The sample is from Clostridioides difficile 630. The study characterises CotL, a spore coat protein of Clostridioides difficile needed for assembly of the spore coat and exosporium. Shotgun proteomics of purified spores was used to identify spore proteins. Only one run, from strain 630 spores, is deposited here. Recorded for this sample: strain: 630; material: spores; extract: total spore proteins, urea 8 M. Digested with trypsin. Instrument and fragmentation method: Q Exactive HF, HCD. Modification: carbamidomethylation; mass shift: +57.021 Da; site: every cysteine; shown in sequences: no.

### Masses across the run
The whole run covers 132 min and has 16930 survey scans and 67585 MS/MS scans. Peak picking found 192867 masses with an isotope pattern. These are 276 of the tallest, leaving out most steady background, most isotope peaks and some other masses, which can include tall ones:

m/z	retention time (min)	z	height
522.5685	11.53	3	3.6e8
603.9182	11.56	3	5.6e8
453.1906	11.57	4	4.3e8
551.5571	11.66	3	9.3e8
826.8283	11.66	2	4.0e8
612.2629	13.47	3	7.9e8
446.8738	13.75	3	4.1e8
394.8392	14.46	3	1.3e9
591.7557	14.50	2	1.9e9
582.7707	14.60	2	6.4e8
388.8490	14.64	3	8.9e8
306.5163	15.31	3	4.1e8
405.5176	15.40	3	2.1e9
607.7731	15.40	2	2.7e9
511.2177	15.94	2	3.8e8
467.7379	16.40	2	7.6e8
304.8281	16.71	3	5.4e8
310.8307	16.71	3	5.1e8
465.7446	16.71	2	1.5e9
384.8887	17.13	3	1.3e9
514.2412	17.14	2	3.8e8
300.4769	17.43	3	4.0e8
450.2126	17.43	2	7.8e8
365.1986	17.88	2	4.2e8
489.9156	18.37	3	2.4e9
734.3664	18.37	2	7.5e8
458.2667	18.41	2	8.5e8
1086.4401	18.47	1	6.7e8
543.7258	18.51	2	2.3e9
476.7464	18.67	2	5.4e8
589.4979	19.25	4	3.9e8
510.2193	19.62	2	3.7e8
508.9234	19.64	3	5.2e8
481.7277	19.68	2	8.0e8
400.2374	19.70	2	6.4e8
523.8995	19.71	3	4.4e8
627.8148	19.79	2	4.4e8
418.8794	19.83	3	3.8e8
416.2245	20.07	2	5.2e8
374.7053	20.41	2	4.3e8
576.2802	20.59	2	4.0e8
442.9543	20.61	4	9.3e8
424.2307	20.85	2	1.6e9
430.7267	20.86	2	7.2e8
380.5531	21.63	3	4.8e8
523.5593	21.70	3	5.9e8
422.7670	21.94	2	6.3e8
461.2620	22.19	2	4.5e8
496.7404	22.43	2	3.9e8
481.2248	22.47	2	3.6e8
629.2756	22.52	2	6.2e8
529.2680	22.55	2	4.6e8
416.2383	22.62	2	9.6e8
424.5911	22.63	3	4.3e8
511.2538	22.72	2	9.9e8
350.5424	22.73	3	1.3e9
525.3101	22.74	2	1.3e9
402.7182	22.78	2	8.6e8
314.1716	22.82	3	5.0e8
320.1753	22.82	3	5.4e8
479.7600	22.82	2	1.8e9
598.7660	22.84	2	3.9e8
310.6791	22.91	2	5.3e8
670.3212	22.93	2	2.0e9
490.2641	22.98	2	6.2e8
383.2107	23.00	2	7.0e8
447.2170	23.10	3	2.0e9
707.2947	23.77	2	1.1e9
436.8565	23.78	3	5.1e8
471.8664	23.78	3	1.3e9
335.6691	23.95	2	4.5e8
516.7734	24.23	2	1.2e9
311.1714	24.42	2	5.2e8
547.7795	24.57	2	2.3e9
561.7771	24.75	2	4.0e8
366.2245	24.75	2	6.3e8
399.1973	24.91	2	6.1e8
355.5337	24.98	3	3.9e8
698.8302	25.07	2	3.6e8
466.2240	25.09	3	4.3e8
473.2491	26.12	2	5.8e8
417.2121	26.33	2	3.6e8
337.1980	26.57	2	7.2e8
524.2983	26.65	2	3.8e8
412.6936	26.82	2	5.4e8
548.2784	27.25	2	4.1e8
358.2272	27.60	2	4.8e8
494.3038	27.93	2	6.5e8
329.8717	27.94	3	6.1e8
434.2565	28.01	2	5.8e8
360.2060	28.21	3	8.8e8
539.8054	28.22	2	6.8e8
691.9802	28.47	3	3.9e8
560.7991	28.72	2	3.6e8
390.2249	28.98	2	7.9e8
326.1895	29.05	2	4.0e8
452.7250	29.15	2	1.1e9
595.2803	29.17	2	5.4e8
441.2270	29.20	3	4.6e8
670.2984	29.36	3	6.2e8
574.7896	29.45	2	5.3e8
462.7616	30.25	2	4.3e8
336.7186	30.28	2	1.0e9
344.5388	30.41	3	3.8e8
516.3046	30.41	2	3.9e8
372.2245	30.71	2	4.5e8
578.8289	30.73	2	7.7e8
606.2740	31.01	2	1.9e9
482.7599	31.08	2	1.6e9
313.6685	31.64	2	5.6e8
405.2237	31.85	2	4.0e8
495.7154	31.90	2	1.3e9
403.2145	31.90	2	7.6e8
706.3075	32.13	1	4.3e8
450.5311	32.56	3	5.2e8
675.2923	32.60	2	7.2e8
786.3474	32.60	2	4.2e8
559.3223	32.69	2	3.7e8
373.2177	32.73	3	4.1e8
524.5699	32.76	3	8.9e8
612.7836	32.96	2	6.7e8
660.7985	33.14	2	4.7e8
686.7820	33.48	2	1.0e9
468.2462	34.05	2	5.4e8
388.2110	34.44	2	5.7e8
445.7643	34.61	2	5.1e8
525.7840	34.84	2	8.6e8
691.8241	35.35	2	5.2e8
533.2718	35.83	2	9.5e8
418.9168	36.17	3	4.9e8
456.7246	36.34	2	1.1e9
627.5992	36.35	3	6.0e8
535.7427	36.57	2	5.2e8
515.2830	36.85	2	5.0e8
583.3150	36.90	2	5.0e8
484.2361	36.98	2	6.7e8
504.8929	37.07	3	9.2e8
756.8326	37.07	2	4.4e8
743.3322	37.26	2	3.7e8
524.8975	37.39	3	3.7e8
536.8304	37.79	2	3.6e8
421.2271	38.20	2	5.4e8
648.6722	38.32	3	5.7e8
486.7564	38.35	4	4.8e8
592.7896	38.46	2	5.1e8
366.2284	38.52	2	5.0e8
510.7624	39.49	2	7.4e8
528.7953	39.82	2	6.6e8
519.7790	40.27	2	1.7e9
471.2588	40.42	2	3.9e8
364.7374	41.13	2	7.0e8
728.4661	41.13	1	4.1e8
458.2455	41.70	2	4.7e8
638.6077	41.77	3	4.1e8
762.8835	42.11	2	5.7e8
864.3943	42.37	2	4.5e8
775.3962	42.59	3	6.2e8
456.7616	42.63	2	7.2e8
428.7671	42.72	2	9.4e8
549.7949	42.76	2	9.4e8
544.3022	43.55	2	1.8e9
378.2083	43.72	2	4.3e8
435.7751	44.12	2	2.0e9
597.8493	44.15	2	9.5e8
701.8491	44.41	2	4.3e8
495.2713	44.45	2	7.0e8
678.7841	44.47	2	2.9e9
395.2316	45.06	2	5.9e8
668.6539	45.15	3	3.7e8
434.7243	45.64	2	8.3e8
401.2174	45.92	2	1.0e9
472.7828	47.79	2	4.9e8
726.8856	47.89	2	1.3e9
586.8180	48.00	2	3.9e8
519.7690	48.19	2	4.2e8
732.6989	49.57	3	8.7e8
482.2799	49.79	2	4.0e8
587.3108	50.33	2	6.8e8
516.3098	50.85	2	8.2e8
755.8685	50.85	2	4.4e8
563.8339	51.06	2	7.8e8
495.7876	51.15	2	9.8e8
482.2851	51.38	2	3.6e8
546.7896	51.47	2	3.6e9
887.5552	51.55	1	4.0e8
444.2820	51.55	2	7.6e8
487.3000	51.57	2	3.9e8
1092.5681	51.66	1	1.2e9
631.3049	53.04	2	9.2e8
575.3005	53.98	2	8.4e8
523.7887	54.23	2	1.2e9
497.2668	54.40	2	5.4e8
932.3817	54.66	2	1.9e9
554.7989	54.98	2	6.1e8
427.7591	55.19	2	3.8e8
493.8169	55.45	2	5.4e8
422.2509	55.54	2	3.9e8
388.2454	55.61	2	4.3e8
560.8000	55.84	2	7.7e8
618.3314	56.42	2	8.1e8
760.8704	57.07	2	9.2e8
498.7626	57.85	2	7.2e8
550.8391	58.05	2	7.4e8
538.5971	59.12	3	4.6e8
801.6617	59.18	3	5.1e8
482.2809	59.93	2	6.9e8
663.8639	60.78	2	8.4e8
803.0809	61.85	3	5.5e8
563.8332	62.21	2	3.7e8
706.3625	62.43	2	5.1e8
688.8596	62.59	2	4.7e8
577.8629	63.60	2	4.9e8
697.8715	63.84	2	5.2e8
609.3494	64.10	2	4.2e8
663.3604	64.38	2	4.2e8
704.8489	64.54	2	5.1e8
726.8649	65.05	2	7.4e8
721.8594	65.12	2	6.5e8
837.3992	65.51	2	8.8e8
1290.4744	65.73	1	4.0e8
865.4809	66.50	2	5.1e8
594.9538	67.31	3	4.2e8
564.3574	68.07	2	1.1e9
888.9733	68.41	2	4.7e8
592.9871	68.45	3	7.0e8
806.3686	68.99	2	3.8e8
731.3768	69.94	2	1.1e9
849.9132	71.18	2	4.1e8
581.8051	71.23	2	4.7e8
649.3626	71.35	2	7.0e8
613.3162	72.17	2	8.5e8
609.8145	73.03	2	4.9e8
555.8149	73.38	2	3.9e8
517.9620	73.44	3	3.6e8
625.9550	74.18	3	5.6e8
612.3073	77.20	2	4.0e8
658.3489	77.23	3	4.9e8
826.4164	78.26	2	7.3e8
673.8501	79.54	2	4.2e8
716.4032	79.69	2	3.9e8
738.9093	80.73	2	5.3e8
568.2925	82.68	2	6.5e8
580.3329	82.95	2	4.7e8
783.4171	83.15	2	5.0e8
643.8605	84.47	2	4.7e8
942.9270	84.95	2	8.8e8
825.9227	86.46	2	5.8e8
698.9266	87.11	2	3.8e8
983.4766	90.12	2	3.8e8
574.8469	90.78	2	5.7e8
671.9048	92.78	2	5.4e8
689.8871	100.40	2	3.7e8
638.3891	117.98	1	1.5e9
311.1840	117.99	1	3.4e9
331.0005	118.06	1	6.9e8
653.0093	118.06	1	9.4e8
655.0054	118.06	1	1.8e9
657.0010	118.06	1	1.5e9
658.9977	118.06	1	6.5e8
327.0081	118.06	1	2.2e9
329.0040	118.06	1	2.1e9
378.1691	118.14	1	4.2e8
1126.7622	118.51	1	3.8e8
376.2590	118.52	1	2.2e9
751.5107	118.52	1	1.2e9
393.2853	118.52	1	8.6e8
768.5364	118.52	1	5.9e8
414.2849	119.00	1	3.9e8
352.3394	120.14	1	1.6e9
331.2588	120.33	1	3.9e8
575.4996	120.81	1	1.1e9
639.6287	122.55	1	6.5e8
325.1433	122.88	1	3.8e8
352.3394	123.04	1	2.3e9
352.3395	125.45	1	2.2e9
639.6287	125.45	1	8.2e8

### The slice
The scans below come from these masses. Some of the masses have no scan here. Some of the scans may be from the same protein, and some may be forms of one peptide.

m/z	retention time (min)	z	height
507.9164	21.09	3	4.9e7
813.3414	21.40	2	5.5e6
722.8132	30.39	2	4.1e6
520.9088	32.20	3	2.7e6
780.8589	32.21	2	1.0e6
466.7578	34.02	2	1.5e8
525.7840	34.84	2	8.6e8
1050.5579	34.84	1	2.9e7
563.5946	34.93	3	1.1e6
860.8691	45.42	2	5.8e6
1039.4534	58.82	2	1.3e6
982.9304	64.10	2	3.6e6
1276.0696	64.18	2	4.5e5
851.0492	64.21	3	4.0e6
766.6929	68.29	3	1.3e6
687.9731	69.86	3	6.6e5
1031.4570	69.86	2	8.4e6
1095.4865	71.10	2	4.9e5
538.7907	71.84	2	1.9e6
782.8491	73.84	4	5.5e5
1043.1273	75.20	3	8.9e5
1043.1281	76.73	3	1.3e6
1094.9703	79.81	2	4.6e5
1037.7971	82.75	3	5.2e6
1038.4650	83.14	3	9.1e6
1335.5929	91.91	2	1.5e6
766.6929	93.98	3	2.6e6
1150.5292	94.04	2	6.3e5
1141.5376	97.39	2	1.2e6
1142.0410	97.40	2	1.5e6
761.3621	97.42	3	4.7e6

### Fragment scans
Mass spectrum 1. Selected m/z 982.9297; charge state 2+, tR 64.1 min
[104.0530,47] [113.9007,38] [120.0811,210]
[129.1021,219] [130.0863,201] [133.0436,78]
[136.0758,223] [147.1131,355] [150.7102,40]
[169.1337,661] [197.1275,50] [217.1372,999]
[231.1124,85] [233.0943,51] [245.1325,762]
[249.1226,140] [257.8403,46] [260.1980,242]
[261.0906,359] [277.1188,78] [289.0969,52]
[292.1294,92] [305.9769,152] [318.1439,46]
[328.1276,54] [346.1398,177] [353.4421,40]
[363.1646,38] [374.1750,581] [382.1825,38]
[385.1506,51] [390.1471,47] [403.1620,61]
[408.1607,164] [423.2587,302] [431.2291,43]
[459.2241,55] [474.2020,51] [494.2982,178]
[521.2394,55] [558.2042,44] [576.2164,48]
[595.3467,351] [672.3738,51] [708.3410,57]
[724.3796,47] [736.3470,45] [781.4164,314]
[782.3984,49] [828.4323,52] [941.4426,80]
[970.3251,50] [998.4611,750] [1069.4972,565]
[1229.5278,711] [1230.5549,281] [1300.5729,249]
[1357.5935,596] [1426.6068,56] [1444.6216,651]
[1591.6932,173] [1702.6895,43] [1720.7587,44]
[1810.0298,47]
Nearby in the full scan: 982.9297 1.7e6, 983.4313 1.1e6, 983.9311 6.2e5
What each peak is: y_1 (147.11); y_2 (260.20); y_3 (423.26); y_4 (494.30); y_5 (595.35); y_6 (724.38); y_7 (781.42); y_8 (941.44); y_9 (998.46); y_10 (1069.50); y_11 (1229.53); y_12 (1300.57); y_13 (1357.59); y_14 (1444.62); y_15 (1591.69); y_16 (1720.76); b_2 (245.13); b_3 (374.18); b_4 (521.24); y_1-H2O (129.10); y_1-NH3 (130.09); y_14-H2O (1426.61); a_2 (217.14); internal ME-CO (233.09); internal EF-CO (249.12); internal ME (261.09); internal EF (277.12); internal GAC (289.10); internal FSG (292.13); internal FSGA (363.16); internal MEF-H2O (390.15); internal MEF (408.16); immonium M (104.05); immonium F (120.08); immonium C(cam) (133.04); immonium Y (136.08)
Peptide call: LMEFSGACAGCGETAYIK
Confidence: 99%

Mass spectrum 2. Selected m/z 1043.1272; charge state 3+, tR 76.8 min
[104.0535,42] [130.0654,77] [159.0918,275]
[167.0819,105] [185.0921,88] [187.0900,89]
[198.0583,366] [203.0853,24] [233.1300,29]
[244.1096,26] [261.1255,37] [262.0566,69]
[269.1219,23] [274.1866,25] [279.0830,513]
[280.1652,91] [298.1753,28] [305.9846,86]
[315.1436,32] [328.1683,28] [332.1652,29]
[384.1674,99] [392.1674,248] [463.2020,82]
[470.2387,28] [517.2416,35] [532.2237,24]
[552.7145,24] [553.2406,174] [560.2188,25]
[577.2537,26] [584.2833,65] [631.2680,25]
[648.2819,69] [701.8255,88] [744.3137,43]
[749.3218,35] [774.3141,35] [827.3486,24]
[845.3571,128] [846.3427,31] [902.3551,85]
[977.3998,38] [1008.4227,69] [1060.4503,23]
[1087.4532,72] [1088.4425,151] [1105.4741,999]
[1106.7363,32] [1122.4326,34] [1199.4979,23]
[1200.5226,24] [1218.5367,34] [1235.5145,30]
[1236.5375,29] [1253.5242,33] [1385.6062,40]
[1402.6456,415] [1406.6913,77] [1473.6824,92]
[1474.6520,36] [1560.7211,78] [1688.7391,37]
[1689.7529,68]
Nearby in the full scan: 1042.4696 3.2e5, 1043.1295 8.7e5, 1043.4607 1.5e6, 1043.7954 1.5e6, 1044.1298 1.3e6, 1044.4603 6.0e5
What each peak is: y_4 (470.24); y_5 (584.28); y_6 (744.31); y_7 (845.36); y_8 (1008.42); y_9 (1105.47); y_9^2 (553.24); y_10 (1218.54); y_12 (1402.65); y_12^2 (701.83); y_13 (1473.68); y_14 (1560.72); y_16 (1688.74); b_2 (279.08); b_3 (392.17); b_4 (463.20); b_5 (577.25); b_6 (648.28); b_7 (749.32); b_12 (1253.52); y_7-H2O (827.35); y_9-H2O (1087.45); y_9-NH3 (1088.44); y_12-NH3 (1385.61); b_3-CH4SO (328.17); b_5-NH3 (560.22); b_6-NH3 (631.27); b_11-H2O (1122.43); b_12-H2O (1235.51); internal PS-H2O (167.08); internal PS (185.09); internal M(+15.99)I-CO (233.13); internal WG (244.11); internal M(+15.99)I (261.13); internal PSI-H2O (280.17); internal PSI (298.18); internal WGA (315.14); internal M(+15.99)IA (332.17); immonium M (104.05); immonium W (159.09); y_16+i (1689.75)
Peptide call: MM(+15.99)IANATGCSSIWGASAPSIPYTCNHEGK
Confidence: 80%
Next best: M(+15.99)MIANATGCSSIWGASAPSIPYTCNHEGK (confidence 15%)
The doubt is over which residue is modified.

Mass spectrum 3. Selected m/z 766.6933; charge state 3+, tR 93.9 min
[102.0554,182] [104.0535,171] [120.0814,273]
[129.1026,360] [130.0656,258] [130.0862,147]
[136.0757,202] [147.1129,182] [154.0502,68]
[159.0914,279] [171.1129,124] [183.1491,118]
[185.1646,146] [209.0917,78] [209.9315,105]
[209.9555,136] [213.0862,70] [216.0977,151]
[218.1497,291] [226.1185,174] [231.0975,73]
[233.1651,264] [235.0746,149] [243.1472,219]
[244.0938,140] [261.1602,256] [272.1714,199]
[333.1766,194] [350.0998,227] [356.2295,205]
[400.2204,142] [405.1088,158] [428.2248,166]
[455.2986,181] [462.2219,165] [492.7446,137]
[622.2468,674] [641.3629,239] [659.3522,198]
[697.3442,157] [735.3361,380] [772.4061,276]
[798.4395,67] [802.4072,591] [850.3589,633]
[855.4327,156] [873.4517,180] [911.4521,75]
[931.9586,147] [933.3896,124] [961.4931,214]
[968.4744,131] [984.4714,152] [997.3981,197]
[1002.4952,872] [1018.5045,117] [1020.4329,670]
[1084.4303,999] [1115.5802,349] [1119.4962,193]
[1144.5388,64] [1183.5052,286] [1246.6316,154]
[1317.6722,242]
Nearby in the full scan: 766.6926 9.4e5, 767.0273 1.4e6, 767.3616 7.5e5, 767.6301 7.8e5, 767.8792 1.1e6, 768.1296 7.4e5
What each peak is: y_1 (147.11); y_2 (218.15); y_3 (333.18); y_4 (462.22); y_5 (622.25); y_6 (735.34); y_7 (850.36); y_8 (997.40); y_9 (1084.43); y_10 (1183.51); b_2 (243.15); b_3 (356.23); b_4 (455.30); b_6 (641.36); b_7 (772.41); b_8 (873.45); b_9 (1002.50); b_10 (1115.58); y_1-H2O (129.10); y_1-NH3 (130.09); y_9-CH4SO (1020.43); y_10-CH4SO (1119.50); b_2-NH3 (226.12); b_8-H2O (855.43); b_8-H2O^2 (428.22); b_9-H2O^2 (492.74); internal TE-H2O (213.09); internal TE (231.10); internal SM(+15.99) (235.07); internal SM(+15.99)D (350.10); internal CED (405.11); immonium E (102.06); immonium M (104.05)
Peptide call: NKIVDAMTELVSM(+15.99)DICEDAK
Confidence: 99%

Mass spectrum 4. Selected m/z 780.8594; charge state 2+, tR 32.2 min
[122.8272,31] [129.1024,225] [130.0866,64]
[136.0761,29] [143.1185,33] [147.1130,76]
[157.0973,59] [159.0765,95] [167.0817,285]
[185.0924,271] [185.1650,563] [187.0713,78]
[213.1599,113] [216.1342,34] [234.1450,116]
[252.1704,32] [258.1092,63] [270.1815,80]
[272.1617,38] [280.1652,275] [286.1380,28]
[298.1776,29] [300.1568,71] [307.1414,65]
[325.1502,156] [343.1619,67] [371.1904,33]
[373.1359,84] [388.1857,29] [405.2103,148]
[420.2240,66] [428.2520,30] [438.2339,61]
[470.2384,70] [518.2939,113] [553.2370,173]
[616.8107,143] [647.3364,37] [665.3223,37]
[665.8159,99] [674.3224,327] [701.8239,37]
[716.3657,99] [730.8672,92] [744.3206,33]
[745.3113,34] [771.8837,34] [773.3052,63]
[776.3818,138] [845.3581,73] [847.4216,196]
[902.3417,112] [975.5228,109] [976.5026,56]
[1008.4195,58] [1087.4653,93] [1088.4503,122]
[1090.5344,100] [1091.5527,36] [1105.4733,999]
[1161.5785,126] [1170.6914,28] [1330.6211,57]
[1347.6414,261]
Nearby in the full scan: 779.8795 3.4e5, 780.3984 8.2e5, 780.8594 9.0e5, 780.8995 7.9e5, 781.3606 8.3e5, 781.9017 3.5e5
What each peak is: y_1 (147.11); y_4 (470.24); y_6 (744.32); y_7 (845.36); y_8 (1008.42); y_9 (1105.47); y_9^2 (553.24); y_12^2 (701.82); b_2 (159.08); b_4 (343.16); b_7 (716.37); y_1-H2O (129.10); y_1-NH3 (130.09); y_9-H2O (1087.47); y_9-NH3 (1088.45); b_4-H2O (325.15); b_5-H2O (438.23); internal PSI-H2O (280.17); internal PSI (298.18); internal PYTCNH (773.31); immonium Y (136.08)
Peptide call: SAPSIPYTCNHEGK
Confidence: 99%

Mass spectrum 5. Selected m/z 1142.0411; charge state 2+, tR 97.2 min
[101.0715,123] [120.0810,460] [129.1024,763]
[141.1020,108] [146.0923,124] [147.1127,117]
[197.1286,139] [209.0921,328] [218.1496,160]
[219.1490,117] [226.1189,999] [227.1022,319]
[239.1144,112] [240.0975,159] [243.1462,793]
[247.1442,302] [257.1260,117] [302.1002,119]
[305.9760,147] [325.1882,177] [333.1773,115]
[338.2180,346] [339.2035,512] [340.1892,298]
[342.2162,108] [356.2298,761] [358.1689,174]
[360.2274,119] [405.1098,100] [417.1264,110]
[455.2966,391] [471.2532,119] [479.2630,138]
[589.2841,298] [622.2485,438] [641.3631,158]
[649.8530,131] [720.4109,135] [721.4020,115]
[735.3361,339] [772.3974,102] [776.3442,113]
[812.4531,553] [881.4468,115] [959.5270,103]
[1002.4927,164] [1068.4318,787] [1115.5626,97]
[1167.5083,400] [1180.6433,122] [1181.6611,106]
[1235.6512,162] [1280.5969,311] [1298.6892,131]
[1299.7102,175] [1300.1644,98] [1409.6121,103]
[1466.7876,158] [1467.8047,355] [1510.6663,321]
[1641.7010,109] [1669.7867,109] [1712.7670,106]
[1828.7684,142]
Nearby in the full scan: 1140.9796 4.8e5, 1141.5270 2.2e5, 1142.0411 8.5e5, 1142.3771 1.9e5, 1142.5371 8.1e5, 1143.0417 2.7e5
What each peak is: y_1 (147.11); y_2 (218.15); y_3 (333.18); y_5 (622.25); y_6 (735.34); y_9 (1068.43); y_10 (1167.51); y_11 (1280.60); y_12 (1409.61); y_13 (1510.67); y_14 (1641.70); y_15 (1712.77); b_2 (243.15); b_3 (356.23); b_4 (455.30); b_6 (641.36); b_7 (772.40); b_9 (1002.49); b_10 (1115.56); y_1-H2O (129.10); b_2-NH3 (226.12); b_3-H2O (338.22); b_3-NH3 (339.20); internal CED (405.11)
Peptide call: NKIVDAMTELVSMDICEDAK picked at isotope +1
Confidence: 99%

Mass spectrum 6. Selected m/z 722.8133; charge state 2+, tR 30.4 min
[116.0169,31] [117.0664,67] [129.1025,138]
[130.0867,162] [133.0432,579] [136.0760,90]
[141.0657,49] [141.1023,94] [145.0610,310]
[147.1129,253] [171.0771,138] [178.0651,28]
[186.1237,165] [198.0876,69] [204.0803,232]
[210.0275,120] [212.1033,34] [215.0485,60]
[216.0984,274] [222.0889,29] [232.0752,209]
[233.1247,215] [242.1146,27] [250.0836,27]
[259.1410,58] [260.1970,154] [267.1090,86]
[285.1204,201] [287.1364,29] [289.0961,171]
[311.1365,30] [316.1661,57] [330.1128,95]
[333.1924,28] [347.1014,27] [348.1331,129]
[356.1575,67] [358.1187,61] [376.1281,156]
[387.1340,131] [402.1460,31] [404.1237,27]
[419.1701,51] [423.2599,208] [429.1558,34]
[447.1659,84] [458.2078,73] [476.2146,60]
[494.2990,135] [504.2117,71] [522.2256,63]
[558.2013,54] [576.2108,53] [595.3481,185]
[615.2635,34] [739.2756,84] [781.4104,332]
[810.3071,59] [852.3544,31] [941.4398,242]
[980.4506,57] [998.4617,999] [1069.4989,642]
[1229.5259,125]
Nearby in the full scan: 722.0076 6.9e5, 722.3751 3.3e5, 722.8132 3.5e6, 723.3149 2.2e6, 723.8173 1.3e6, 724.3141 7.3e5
Against scan 1, this peptide measures about 520.23 Da lighter. Recurring here: scan 1's y_3, y_4, y_5, y_7, y_8, y_9, y_10 and y_11.
What each peak is: y_1 (147.11); y_2 (260.20); y_3 (423.26); y_4 (494.30); y_5 (595.35); y_7 (781.41); y_8 (941.44); y_9 (998.46); y_10 (1069.50); y_11 (1229.53); y_11^2 (615.26); b_2 (145.06); b_3 (216.10); b_4 (376.13); b_5 (447.17); y_1-H2O (129.10); y_1-NH3 (130.09); y_9-H2O (980.45); b_3-H2O (198.09); b_4-H2O (358.12); b_5-H2O (429.16); a_2 (117.07); a_4 (348.13); a_5 (419.17); internal AC-CO (204.08); internal AC (232.08); internal GAC (289.10); internal CGE (347.10); internal GCGE (404.12); immonium C(cam) (133.04); immonium Y (136.08)
Peptide call: SGACAGCGETAYIK
Confidence: 99%

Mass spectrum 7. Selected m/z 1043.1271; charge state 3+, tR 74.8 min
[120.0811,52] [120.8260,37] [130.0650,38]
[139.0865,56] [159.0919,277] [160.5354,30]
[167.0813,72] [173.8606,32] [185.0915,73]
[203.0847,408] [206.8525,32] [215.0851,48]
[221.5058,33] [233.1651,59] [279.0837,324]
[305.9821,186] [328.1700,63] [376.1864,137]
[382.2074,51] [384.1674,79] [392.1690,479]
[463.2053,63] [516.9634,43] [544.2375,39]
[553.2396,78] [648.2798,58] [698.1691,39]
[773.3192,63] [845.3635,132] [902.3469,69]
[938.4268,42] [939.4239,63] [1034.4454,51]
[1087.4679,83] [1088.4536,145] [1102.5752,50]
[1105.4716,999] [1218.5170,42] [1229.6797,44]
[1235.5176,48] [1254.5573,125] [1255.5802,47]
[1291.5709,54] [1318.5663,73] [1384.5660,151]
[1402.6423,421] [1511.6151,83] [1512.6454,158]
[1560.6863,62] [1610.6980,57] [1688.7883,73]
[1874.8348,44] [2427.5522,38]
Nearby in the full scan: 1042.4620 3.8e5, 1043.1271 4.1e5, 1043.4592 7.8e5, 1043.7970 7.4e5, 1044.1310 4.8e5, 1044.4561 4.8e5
Compared with scan 4, the neutral mass is about 1566.66 Da heavier. Recurring here: that scan's y_7, y_9 and y_9^2.
What each peak is: y_7 (845.36); y_9 (1105.47); y_9^2 (553.24); y_12 (1402.64); y_14 (1560.69); y_16 (1688.79); y_17 (1874.83); b_2 (279.08); b_3 (392.17); b_4 (463.21); b_6 (648.28); y_9-H2O (1087.47); y_9-NH3 (1088.45); y_9-H2O^2 (544.24); b_2-CH4SO (215.09); b_3-CH4SO (328.17); b_12-H2O (1235.52); internal PS-H2O (167.08); internal PS (185.09); immonium W (159.09)
Peptide call: M(+15.99)MIANATGCSSIWGASAPSIPYTCNHEGK
Confidence: 70%
Next best: MM(+15.99)IANATGCSSIWGASAPSIPYTCNHEGK (confidence 20%)
The doubt is over which residue is modified.

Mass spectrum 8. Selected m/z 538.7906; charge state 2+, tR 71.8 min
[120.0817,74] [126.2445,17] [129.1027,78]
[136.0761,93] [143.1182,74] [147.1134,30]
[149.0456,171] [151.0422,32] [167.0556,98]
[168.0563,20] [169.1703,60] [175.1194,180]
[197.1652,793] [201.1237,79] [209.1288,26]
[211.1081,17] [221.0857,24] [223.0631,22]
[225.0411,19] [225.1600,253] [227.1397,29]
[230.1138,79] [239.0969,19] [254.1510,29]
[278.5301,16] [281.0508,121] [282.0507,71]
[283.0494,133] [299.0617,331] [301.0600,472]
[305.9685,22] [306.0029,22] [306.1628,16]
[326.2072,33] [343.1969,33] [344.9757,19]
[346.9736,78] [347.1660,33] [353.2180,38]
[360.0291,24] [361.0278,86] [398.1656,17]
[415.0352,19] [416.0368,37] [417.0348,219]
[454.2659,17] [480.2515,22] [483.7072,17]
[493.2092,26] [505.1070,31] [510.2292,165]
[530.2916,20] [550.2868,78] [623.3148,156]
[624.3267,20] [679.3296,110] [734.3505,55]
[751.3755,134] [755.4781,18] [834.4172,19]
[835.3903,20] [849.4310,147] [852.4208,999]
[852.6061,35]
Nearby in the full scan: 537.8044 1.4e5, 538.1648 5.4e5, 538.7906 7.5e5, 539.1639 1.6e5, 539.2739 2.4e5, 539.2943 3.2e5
What each peak is: y_1 (175.12); y_3 (347.17); y_4 (510.23); y_5 (623.31); y_6 (751.38); y_7 (852.42); b_2 (225.16); b_3 (326.21); b_4 (454.27); y_4-NH3 (493.21); y_6-NH3 (734.35); y_7-H2O (834.42); y_7-NH3 (835.39); a_2 (197.17); internal VT (201.12); internal TQ (230.11); internal TQL (343.20); immonium Y (136.08)
Peptide call: (+26.02)-VVTQLYGDR
Confidence: 80%
Next best: none of these (confidence 20%)

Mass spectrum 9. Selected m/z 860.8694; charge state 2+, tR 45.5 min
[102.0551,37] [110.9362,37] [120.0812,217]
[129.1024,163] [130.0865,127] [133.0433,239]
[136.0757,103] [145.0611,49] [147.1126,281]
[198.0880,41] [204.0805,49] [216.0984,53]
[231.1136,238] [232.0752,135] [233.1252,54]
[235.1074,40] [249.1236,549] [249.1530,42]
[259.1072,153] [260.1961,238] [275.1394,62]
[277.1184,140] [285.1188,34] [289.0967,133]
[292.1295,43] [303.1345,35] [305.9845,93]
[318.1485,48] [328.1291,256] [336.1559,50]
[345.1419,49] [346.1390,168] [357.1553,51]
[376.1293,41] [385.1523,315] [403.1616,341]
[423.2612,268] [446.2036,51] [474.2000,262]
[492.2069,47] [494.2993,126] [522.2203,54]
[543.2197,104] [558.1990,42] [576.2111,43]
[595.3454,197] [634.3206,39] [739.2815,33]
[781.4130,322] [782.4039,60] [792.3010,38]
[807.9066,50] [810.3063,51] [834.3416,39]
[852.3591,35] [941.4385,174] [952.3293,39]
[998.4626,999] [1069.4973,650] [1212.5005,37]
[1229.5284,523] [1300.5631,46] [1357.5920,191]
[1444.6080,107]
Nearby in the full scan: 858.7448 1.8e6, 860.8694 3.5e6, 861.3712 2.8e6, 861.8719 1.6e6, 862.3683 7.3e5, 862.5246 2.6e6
Relative to scan 1, the neutral mass is about 244.12 Da lighter. The peaks in common include that scan's y_7, y_8, y_9, y_10, y_11, y_12, y_13 and y_14. Shifted by that mass: scan 1's b_4 to 277.12 (b_2 here).
What each peak is: y_1 (147.11); y_2 (260.20); y_3 (423.26); y_4 (494.30); y_5 (595.35); y_7 (781.41); y_8 (941.44); y_9 (998.46); y_10 (1069.50); y_11 (1229.53); y_12 (1300.56); y_13 (1357.59); y_14 (1444.61); b_2 (277.12); b_5 (492.21); y_1-H2O (129.10); y_1-NH3 (130.09); y_11-NH3 (1212.50); b_2-H2O (259.11); b_3-H2O (346.14); b_4-H2O (403.16); b_5-H2O (474.20); a_1 (102.06); a_2 (249.12); a_3 (336.16); precursor-NH3^2 (852.36); internal SG (145.06); internal SGA-H2O (198.09); internal AC-CO (204.08); internal SGA (216.10); internal AC (232.08); internal FS (235.11); internal GAC (289.10); internal FSG (292.13); internal SGAC (376.13); immonium F (120.08); immonium C(cam) (133.04); immonium Y (136.08)
Peptide call: EFSGACAGCGETAYIK
Confidence: 99%

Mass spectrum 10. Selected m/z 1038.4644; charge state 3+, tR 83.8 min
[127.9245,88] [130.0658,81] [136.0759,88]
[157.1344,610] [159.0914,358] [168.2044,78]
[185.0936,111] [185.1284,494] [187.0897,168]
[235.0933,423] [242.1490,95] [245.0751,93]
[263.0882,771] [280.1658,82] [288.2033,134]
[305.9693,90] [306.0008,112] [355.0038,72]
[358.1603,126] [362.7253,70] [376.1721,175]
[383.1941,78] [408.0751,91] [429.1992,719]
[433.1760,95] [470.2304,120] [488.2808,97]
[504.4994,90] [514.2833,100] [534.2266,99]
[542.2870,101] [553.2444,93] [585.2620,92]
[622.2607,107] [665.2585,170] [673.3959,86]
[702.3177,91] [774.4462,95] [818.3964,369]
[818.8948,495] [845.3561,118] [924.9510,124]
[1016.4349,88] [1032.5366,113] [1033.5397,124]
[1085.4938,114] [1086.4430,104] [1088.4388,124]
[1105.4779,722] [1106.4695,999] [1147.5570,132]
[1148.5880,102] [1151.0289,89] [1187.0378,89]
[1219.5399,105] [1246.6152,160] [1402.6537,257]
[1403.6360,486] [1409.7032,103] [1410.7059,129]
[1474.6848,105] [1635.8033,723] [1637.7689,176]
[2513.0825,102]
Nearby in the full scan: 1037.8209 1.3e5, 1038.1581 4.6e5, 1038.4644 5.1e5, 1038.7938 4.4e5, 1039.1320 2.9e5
What each peak is: y_4 (470.23); y_5 (585.26); y_9 (1106.47); y_10 (1219.54); y_12 (1403.64); y_12^2 (702.32); b_2 (263.09); b_3 (376.17); y_9-H2O (1088.44); b_2-H2O (245.08); b_3-H2O (358.16); b_4-H2O (429.20); a_2 (235.09); immonium Y (136.08); immonium W (159.09)
Peptide call: MMIANATGCSSIWGASAPSIPYTCN(+0.98)HEGK picked at isotope +1
Confidence: 65%
Next best: MMIANATGCSSIWGASAPSIPYTCNHEGK picked at isotope +2 (confidence 20%)
The extra dalton could be deamidation or an isotope peak.

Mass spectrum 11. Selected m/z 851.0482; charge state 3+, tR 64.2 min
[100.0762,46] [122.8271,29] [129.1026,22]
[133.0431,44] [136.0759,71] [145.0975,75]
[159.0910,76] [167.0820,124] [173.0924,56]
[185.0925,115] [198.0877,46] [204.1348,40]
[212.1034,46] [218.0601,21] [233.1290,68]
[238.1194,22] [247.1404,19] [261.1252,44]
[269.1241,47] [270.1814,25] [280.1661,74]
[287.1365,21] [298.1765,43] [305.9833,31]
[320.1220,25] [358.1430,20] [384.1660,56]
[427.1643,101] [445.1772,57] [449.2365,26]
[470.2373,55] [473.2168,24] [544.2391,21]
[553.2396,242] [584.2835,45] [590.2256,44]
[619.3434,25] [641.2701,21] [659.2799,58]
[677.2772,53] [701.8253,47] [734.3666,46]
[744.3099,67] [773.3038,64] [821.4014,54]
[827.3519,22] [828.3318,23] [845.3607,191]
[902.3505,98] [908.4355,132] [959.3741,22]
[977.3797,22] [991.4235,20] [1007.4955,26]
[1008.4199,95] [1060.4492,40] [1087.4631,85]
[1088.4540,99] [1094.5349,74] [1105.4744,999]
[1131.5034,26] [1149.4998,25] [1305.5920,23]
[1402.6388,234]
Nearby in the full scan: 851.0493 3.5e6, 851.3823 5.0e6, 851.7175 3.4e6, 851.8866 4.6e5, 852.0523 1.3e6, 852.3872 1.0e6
Against scan 4, the neutral mass is about 990.42 Da heavier. The peaks in common include that scan's y_4, y_6, y_7, y_8, y_9, y_9^2 and y_12^2. Shifted by that mass: scan 4's b_2 to 1149.50 (b_12 here).
What each peak is: y_2 (204.13); y_4 (470.24); y_5 (584.28); y_6 (744.31); y_7 (845.36); y_8 (1008.42); y_9 (1105.47); y_9^2 (553.24); y_11 (1305.59); y_12 (1402.64); y_12^2 (701.83); b_2 (173.09); b_10 (991.42); b_12 (1149.50); y_1-H2O (129.10); y_7-H2O (827.35); y_7-NH3 (828.33); y_9-H2O (1087.46); y_9-NH3 (1088.45); y_9-H2O^2 (544.24); b_3-H2O (212.10); b_7-H2O (659.28); b_11-H2O (1060.45); a_2 (145.10); internal PS-H2O (167.08); internal PS (185.09); internal GC (218.06); internal PY-CO (233.13); internal PY (261.13); internal PSI-H2O (280.17); internal GASA (287.14); internal PSI (298.18); internal PYTCNH (773.30); immonium C(cam) (133.04); immonium Y (136.08); immonium W (159.09)
Peptide call: ATGCSSIWGASAPSIPYTCNHEGK
Confidence: 90%

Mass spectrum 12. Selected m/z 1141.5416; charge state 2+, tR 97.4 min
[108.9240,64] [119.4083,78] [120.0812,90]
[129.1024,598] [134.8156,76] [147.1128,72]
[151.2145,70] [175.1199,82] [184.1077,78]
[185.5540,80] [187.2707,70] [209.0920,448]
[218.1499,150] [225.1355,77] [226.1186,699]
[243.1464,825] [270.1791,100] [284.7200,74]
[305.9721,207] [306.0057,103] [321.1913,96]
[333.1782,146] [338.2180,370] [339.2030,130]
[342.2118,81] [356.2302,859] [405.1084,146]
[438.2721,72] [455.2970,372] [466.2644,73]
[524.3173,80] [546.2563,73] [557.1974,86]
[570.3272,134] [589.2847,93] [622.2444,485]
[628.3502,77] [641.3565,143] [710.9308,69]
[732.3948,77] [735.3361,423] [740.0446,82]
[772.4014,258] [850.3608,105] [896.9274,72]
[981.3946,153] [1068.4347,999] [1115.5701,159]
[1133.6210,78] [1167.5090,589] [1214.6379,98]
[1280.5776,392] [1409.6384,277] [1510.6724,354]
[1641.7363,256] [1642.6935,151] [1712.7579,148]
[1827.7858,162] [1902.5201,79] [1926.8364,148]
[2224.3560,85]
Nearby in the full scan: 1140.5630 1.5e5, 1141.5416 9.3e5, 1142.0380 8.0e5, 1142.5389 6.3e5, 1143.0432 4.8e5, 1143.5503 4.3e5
Against scan 3, this peptide measures about 15.99 Da lighter. The peaks in common include scan 3's b_7, b_10, y_1, y_2, y_3, y_5, y_6 and y_7. Shifted by that mass: scan 3's y_8 to 981.39, y_9 to 1068.43, y_10 to 1167.51.
What each peak is: y_1 (147.11); y_2 (218.15); y_3 (333.18); y_5 (622.24); y_6 (735.34); y_7 (850.36); y_8 (981.39); y_9 (1068.43); y_10 (1167.51); y_11 (1280.58); y_12 (1409.64); y_13 (1510.67); y_14 (1641.74); y_15 (1712.76); y_16 (1827.79); y_17 (1926.84); b_2 (243.15); b_3 (356.23); b_4 (455.30); b_5 (570.33); b_6 (641.36); b_7 (772.40); b_10 (1115.57); b_11 (1214.64); y_1-H2O (129.10); b_2-H2O (225.14); b_2-NH3 (226.12); b_3-H2O (338.22); b_3-NH3 (339.20); b_4-NH3 (438.27); internal CED (405.11)
Peptide call: NKIVDAMTELVSMDICEDAK
Confidence: 99%

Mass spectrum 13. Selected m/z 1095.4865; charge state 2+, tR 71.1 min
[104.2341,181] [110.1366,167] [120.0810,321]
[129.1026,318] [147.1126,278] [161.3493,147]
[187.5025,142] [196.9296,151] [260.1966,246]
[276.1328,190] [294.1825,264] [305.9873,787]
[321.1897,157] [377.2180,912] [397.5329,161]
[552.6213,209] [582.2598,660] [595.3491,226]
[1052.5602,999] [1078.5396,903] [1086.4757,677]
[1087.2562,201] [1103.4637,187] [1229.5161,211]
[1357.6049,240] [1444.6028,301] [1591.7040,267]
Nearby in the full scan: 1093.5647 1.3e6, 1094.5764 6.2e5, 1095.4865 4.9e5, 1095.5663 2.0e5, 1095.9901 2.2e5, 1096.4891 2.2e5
Against scan 1, this peptide measures about 225.11 Da heavier. Recurring here: scan 1's y_1, y_2, y_5, y_11, y_13, y_14 and y_15.
What each peak is: y_1 (147.11); y_2 (260.20); y_5 (595.35); y_11 (1229.52); y_13 (1357.60); y_14 (1444.60); y_15 (1591.70); y_1-H2O (129.10); b_3-H2O (321.19); b_5-NH3 (582.26); b_10-H2O (1103.46); precursor-H2O^2 (1086.48); immonium F (120.08)
Peptide call: QPLMEFSGACAGCGETAYIK
Confidence: 90%

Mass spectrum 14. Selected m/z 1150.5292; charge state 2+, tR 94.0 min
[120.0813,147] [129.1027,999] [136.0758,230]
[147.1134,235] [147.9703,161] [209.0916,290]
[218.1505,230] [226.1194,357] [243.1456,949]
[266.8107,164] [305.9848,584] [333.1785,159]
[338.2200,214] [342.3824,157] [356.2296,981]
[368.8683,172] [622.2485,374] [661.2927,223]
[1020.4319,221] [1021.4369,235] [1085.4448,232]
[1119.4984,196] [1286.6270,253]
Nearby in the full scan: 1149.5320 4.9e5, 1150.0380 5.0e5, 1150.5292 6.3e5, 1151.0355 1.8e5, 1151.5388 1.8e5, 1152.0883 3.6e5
What each peak is: y_1 (147.11); y_2 (218.15); y_3 (333.18); y_5 (622.25); b_2 (243.15); b_3 (356.23); y_1-H2O (129.10); y_9-CH4SO (1020.43); y_10-CH4SO (1119.50); b_2-NH3 (226.12); b_3-H2O (338.22); y_9-CH4SO+i (1021.44)
Peptide call: NKIVDAMTELVSM(+15.99)DICEDAK picked at isotope +2
Confidence: 55%
Next best: NKIVDAM(+15.99)TELVSMDICEDAK picked at isotope +2 (confidence 30%)
The doubt is over which residue is modified.

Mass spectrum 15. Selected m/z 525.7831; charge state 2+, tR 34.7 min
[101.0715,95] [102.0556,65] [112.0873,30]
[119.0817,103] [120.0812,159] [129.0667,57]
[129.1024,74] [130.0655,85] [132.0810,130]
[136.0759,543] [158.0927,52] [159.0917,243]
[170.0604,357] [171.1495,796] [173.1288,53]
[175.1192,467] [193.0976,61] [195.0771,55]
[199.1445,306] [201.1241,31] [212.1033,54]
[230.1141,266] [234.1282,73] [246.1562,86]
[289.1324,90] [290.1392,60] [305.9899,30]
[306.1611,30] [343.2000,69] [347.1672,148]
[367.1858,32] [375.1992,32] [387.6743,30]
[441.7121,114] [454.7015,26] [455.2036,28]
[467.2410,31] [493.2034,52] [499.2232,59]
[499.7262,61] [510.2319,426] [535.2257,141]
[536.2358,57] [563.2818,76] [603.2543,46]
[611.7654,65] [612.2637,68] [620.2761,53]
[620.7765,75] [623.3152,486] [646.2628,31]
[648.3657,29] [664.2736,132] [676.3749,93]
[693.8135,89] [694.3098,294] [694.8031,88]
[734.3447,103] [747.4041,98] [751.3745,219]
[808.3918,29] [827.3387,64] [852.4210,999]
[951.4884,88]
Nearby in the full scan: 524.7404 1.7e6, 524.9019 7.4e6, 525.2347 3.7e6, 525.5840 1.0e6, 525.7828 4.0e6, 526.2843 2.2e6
What each peak is: y_1 (175.12); y_3 (347.17); y_4 (510.23); y_5 (623.32); y_6 (751.37); y_7 (852.42); y_8 (951.49); b_2 (199.14); y_1-NH3 (158.09); y_4-NH3 (493.20); y_6-NH3 (734.34); y_6-H2O^2 (367.19); y_8-H2O^2 (467.24); a_2 (171.15); internal VT-CO (173.13); internal VT (201.12); internal TQ-H2O (212.10); internal TQ (230.11); internal TQL (343.20); immonium Q (101.07); immonium R-NH3 (112.09); immonium Y (136.08)
Peptide call: VVTQLYGDR
Confidence: 99%

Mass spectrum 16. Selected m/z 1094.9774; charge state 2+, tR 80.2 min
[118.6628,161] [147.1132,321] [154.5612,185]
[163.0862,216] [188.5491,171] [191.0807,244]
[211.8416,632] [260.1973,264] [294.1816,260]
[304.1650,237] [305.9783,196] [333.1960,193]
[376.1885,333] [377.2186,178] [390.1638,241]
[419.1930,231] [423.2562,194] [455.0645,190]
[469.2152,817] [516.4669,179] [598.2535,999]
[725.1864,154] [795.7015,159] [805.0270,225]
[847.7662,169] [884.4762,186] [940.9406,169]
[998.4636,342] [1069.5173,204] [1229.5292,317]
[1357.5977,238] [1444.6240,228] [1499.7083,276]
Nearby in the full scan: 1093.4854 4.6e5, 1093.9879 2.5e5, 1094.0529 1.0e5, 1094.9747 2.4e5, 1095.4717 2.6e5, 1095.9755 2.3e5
Relative to scan 13, the neutral mass is about 1.02 Da lighter. The peaks in common include scan 13's y_1, y_2, y_11, y_13 and y_14.
What each peak is: y_1 (147.11); y_2 (260.20); y_3 (423.26); y_9 (998.46); y_10 (1069.52); y_11 (1229.53); y_13 (1357.60); y_14 (1444.62); b_4 (469.22); b_5 (598.25); b_2-H2O (191.08); b_3-H2O (304.17); a_3 (294.18)
Peptide call: (-17.03)-QPLM(+15.99)EFSGACAGCGETAYIK
Confidence: 90%

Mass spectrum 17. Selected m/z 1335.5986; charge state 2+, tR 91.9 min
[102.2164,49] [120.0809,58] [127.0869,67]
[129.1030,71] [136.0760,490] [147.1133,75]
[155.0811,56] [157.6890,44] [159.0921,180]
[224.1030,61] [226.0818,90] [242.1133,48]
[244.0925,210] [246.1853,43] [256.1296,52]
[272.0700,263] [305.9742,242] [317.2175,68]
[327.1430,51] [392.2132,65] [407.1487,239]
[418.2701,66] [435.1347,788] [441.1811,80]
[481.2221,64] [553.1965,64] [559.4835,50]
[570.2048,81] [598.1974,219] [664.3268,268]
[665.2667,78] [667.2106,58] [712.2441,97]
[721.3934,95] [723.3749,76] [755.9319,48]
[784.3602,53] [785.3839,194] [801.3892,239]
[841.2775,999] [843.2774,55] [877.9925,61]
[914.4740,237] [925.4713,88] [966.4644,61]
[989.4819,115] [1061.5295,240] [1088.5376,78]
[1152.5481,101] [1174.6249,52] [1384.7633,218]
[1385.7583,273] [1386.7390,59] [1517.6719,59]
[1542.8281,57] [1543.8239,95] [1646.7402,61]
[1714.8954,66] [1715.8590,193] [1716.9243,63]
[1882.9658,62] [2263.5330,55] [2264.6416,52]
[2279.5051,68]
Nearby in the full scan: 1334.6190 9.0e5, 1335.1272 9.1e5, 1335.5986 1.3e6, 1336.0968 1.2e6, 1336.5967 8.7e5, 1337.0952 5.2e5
What each peak is: y_1 (147.11); y_2 (246.19); y_3 (317.22); y_4 (418.27); y_7 (785.38); y_9 (989.48); y_10 (1152.55); b_2 (155.08); b_3 (242.11); y_1-H2O (129.10); y_7-CH4SO (721.39); y_10-CH4SO (1088.54); y_15-CH4SO (1646.74); b_3-H2O (224.10); b_5-H2O (481.22); a_2 (127.09); immonium F (120.08); immonium Y (136.08); immonium W (159.09)
Peptide call: GPSWANSLFEDNAEYGFGM(+15.99)YTAVK
Confidence: 90%

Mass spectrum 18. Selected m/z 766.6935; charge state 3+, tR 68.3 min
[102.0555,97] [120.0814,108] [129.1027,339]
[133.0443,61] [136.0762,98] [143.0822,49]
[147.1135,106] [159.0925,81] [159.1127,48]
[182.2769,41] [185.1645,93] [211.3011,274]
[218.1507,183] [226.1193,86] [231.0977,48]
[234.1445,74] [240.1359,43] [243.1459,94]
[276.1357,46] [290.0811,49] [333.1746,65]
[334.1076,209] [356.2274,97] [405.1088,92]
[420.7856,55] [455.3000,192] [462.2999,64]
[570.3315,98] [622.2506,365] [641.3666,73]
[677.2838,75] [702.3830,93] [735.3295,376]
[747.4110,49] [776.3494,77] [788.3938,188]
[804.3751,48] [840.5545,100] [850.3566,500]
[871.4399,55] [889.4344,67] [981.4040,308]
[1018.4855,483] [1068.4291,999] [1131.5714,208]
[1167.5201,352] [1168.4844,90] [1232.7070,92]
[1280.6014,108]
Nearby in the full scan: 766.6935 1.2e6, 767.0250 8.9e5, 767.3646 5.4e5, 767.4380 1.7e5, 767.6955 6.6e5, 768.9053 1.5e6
Same precursor as scan 3, but 26 min earlier. A modification may sit on another residue here, which would move the fragments between the two sites. The peaks in common include scan 3's b_4, b_6, y_1, y_2, y_3, y_5, y_6 and y_7.
What each peak is: y_1 (147.11); y_2 (218.15); y_3 (333.17); y_5 (622.25); y_6 (735.33); y_7 (850.36); y_8 (981.40); y_9 (1068.43); y_10 (1167.52); y_11 (1280.60); b_2 (243.15); b_3 (356.23); b_4 (455.30); b_5 (570.33); b_6 (641.37); b_7 (788.39); b_8 (889.43); b_9 (1018.49); b_10 (1131.57); y_1-H2O (129.10); b_2-NH3 (226.12); b_8-H2O (871.44); internal TE (231.10); internal CE (290.08); internal DAM(+15.99) (334.11); internal CED (405.11); immonium E (102.06); immonium C(cam) (133.04)
Peptide call: NKIVDAM(+15.99)TELVSMDICEDAK
Confidence: 99%

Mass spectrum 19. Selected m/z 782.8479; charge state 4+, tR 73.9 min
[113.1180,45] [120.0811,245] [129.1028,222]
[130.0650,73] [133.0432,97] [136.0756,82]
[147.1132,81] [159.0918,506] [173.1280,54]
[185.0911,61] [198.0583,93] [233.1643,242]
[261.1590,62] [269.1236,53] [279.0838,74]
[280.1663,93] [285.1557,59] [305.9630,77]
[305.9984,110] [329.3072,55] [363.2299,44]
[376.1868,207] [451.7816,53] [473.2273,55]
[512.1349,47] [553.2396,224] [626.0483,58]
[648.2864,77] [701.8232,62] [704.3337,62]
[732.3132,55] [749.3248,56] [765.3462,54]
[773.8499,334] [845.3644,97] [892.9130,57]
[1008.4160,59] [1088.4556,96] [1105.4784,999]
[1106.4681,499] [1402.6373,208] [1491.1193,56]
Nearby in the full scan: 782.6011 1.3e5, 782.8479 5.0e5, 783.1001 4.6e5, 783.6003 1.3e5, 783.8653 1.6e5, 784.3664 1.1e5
What each peak is: y_1 (147.11); y_7 (845.36); y_8 (1008.42); y_9 (1105.48); y_9^2 (553.24); y_12 (1402.64); y_12^2 (701.82); b_2 (279.08); b_6 (648.29); b_7 (749.32); b_28^2 (1491.12); y_1-H2O (129.10); y_9-NH3 (1088.46); b_7-NH3 (732.31); internal PS (185.09); immonium C(cam) (133.04); immonium Y (136.08); immonium W (159.09)
Peptide call: MM(+15.99)IANATGCSSIWGASAPSIPYTCNHEGK picked at isotope +1
Confidence: 50%
Next best: M(+15.99)MIANATGCSSIWGASAPSIPYTCNHEGK picked at isotope +1 (confidence 40%)
The doubt is over which residue is modified.

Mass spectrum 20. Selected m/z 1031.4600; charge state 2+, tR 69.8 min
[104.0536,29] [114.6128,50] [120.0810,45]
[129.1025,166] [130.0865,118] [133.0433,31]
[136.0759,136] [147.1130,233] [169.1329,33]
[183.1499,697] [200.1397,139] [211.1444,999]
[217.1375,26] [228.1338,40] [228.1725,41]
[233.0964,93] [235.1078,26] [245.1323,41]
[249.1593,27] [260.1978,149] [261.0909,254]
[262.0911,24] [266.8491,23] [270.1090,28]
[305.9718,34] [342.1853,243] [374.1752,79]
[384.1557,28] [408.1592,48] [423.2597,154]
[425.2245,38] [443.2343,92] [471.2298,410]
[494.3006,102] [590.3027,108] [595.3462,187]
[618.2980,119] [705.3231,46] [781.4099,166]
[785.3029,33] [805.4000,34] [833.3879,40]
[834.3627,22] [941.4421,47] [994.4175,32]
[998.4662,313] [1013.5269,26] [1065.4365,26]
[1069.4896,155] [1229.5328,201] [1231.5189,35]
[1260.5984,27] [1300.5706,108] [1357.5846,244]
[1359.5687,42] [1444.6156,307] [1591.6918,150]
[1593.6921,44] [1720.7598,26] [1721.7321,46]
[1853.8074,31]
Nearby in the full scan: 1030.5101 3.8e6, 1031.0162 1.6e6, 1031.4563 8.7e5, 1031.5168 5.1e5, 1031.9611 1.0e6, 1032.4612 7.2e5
Compared with scan 1, the neutral mass is about 97.06 Da heavier. Recurring here: that scan's y_8, y_9, y_10, y_11, y_12, y_13, y_14 and y_15. Shifted by that mass: scan 1's b_2 to 342.19 (b_3 here), b_3 to 471.23 (b_4 here), b_4 to 618.30 (b_5 here).
What each peak is: y_1 (147.11); y_2 (260.20); y_3 (423.26); y_4 (494.30); y_5 (595.35); y_7 (781.41); y_8 (941.44); y_9 (998.47); y_10 (1069.49); y_11 (1229.53); y_12 (1300.57); y_13 (1357.58); y_14 (1444.62); y_15 (1591.69); b_2 (211.14); b_3 (342.19); b_4 (471.23); b_5 (618.30); b_6 (705.32); b_8 (833.39); y_1-H2O (129.10); y_1-NH3 (130.09); a_2 (183.15); a_4 (443.23); a_5 (590.30); internal LM-CO (217.14); internal ME-CO (233.10); internal FS (235.11); internal LM (245.13); internal ME (261.09); internal LME (374.18); internal MEF (408.16); immonium M (104.05); immonium F (120.08); immonium C(cam) (133.04); immonium Y (136.08)
Peptide call: PLMEFSGACAGCGETAYIK
Confidence: 99%

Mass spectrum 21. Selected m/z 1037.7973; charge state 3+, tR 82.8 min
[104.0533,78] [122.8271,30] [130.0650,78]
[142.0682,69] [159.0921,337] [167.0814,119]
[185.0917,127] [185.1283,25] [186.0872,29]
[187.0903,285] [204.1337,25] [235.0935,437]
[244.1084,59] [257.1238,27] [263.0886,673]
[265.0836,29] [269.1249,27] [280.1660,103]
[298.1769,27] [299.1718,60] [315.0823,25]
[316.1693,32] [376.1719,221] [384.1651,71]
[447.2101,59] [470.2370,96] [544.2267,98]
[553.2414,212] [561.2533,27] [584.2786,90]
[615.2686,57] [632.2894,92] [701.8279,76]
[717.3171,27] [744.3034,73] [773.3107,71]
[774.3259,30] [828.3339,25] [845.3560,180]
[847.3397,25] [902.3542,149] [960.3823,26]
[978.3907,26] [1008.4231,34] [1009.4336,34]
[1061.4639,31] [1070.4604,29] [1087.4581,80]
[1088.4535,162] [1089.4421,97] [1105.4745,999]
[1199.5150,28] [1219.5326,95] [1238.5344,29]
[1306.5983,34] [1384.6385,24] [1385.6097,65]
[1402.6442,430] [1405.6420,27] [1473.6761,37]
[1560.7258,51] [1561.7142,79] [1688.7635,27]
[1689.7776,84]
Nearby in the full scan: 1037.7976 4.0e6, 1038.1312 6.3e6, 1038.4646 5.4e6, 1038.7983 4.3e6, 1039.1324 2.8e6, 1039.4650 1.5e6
Against scan 11, this peptide measures about 560.25 Da heavier. Recurring here: scan 11's y_5, y_6, y_7, y_8, y_9, y_9^2, y_12 and y_12^2.
What each peak is: y_2 (204.13); y_4 (470.24); y_5 (584.28); y_6 (744.30); y_7 (845.36); y_8 (1008.42); y_9 (1105.47); y_9^2 (553.24); y_12 (1402.64); y_12^2 (701.83); y_13 (1473.68); y_14 (1560.73); y_16 (1688.76); b_2 (263.09); b_3 (376.17); b_4 (447.21); b_5 (561.25); b_6 (632.29); y_7-NH3 (828.33); y_9-H2O (1087.46); y_9-NH3 (1088.45); y_12-H2O (1384.64); y_12-NH3 (1385.61); b_5-NH3 (544.23); b_6-NH3 (615.27); b_12-H2O (1219.53); a_2 (235.09); internal PS-H2O (167.08); internal PS (185.09); internal IA (185.13); internal AN (186.09); internal WG (244.11); internal ANA (257.12); internal PSI-H2O (280.17); internal PSI (298.18); internal IAN (299.17); internal MIA (316.17); immonium M (104.05); immonium W (159.09); y_8+i (1009.43)
Peptide call: MMIANATGCSSIWGASAPSIPYTCNHEGK
Confidence: 99%

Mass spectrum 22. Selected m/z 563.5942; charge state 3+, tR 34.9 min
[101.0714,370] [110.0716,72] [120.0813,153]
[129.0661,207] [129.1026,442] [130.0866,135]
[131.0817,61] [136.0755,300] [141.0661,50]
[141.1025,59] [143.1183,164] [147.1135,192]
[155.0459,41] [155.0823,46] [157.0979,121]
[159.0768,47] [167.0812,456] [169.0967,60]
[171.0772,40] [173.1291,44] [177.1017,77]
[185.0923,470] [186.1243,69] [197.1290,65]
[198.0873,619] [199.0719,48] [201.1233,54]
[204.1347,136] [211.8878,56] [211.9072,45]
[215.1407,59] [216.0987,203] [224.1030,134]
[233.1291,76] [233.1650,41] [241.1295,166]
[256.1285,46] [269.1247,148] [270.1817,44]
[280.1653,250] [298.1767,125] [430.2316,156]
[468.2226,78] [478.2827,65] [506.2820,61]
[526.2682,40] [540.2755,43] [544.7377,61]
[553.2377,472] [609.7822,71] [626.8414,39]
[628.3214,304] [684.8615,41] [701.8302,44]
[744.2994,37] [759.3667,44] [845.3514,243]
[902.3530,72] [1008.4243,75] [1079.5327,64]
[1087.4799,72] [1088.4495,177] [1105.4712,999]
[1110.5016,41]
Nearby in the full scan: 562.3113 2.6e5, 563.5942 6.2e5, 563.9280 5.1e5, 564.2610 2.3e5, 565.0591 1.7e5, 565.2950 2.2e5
Compared with scan 4, the neutral mass is about 128.06 Da heavier. Shared peaks include that scan's y_1, y_7, y_8, y_9, y_9^2 and y_12^2.
What each peak is: y_1 (147.11); y_2 (204.13); y_6 (744.30); y_7 (845.35); y_8 (1008.42); y_9 (1105.47); y_9^2 (553.24); y_10^2 (609.78); y_12^2 (701.83); b_2 (129.07); b_3 (216.10); y_1-H2O (129.10); y_1-NH3 (130.09); y_2-H2O (186.12); y_9-NH3 (1088.45); y_9-NH3^2 (544.74); b_3-H2O (198.09); b_4-H2O (269.12); b_11-H2O (1087.48); a_2 (101.07); internal AS-CO (131.08); internal AS-H2O (141.07); internal AP-CO (141.10); internal PS-CO (157.10); internal AS (159.08); internal PS-H2O (167.08); internal AP (169.10); internal SI-CO (173.13); internal PS (185.09); internal SI (201.12); internal SAP (256.13); internal PSI-H2O (280.17); internal PSI (298.18); immonium H (110.07); immonium Y (136.08)
Peptide call: GASAPSIPYTCNHEGK
Confidence: 99%

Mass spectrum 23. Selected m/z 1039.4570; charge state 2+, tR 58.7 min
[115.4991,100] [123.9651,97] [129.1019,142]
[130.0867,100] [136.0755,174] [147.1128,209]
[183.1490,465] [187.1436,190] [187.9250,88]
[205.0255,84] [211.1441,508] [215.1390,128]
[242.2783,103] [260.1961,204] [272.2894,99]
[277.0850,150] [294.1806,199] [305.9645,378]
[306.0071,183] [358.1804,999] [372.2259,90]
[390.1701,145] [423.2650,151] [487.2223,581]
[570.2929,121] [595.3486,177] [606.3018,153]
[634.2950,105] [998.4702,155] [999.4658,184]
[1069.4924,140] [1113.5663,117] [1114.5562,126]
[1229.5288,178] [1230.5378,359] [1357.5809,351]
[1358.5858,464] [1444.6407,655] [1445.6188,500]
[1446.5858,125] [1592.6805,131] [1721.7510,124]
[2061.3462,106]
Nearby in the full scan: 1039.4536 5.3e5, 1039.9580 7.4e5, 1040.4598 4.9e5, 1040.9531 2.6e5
Against scan 20, this peptide measures about 15.99 Da heavier. Recurring here: scan 20's y_2, y_3, y_5, y_9, y_10, y_11, y_13 and y_14. Shifted by that mass: scan 20's b_3 to 358.18, b_4 to 487.22, b_5 to 634.30.
What each peak is: y_1 (147.11); y_2 (260.20); y_3 (423.27); y_5 (595.35); y_9 (998.47); y_10 (1069.49); y_11 (1229.53); y_13 (1357.58); y_14 (1444.64); b_2 (211.14); b_3 (358.18); b_4 (487.22); b_5 (634.30); y_1-H2O (129.10); y_1-NH3 (130.09); b_3-CH4SO (294.18); b_5-CH4SO (570.29); a_2 (183.15); internal M(+15.99)E (277.09); internal LM(+15.99)E (390.17); immonium Y (136.08); y_9+i (999.47); y_13+i (1358.59)
Peptide call: PLM(+15.99)EFSGACAGCGETAYIK
Confidence: 99%

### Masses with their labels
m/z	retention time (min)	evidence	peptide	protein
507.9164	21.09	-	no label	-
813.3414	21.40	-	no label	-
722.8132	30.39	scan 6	SGACAGCGETAYIK	pfo
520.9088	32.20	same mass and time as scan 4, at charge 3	SAPSIPYTCNHEGK	pfo
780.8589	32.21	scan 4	SAPSIPYTCNHEGK	pfo
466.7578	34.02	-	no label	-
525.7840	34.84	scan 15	VVTQLYGDR	pfo
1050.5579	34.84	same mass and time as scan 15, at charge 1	VVTQLYGDR	pfo
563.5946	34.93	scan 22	GASAPSIPYTCNHEGK	pfo
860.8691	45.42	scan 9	EFSGACAGCGETAYIK	pfo
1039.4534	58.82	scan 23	PLM(+15.99)EFSGACAGCGETAYIK	pfo
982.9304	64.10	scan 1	LMEFSGACAGCGETAYIK	pfo
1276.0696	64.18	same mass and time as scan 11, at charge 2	ATGCSSIWGASAPSIPYTCNHEGK	pfo
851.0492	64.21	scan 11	ATGCSSIWGASAPSIPYTCNHEGK	pfo
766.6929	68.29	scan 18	NKIVDAM(+15.99)TELVSMDICEDAK	pfo
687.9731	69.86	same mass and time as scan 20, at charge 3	PLMEFSGACAGCGETAYIK	pfo
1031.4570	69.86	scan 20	PLMEFSGACAGCGETAYIK	pfo
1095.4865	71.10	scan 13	QPLMEFSGACAGCGETAYIK	pfo
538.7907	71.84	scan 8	(+26.02)-VVTQLYGDR (uncertain)	pfo, if the peptide is right
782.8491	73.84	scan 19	MM(+15.99)IANATGCSSIWGASAPSIPYTCNHEGK picked at isotope +1 (site uncertain)	pfo
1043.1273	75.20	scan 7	M(+15.99)MIANATGCSSIWGASAPSIPYTCNHEGK (site uncertain)	pfo
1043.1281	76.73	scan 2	MM(+15.99)IANATGCSSIWGASAPSIPYTCNHEGK (site uncertain)	pfo
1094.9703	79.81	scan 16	(-17.03)-QPLM(+15.99)EFSGACAGCGETAYIK	pfo
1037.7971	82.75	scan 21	MMIANATGCSSIWGASAPSIPYTCNHEGK	pfo
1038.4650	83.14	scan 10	MMIANATGCSSIWGASAPSIPYTCN(+0.98)HEGK picked at isotope +1 (uncertain)	pfo
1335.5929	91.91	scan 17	GPSWANSLFEDNAEYGFGM(+15.99)YTAVK	pfo
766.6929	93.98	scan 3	NKIVDAMTELVSM(+15.99)DICEDAK	pfo
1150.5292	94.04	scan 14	NKIVDAMTELVSM(+15.99)DICEDAK picked at isotope +2 (site uncertain)	pfo
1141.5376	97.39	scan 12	NKIVDAMTELVSMDICEDAK	pfo
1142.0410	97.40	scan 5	NKIVDAMTELVSMDICEDAK picked at isotope +1	pfo
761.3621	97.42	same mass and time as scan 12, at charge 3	NKIVDAMTELVSMDICEDAK	pfo

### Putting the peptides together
- Scans 1, 2, 3, 4, 5, 6, 7, 9, 10, 11, 12, 13, 14, 15, 16, 17, 18, 19, 20, 21, 22 and 23: 12 peptides of Pyruvate:ferredoxin oxidoreductase (pfo, Q183B6). These scans cover residues 806-887 and 891-910 of its 1179 residues. Scan 8 may belong here too.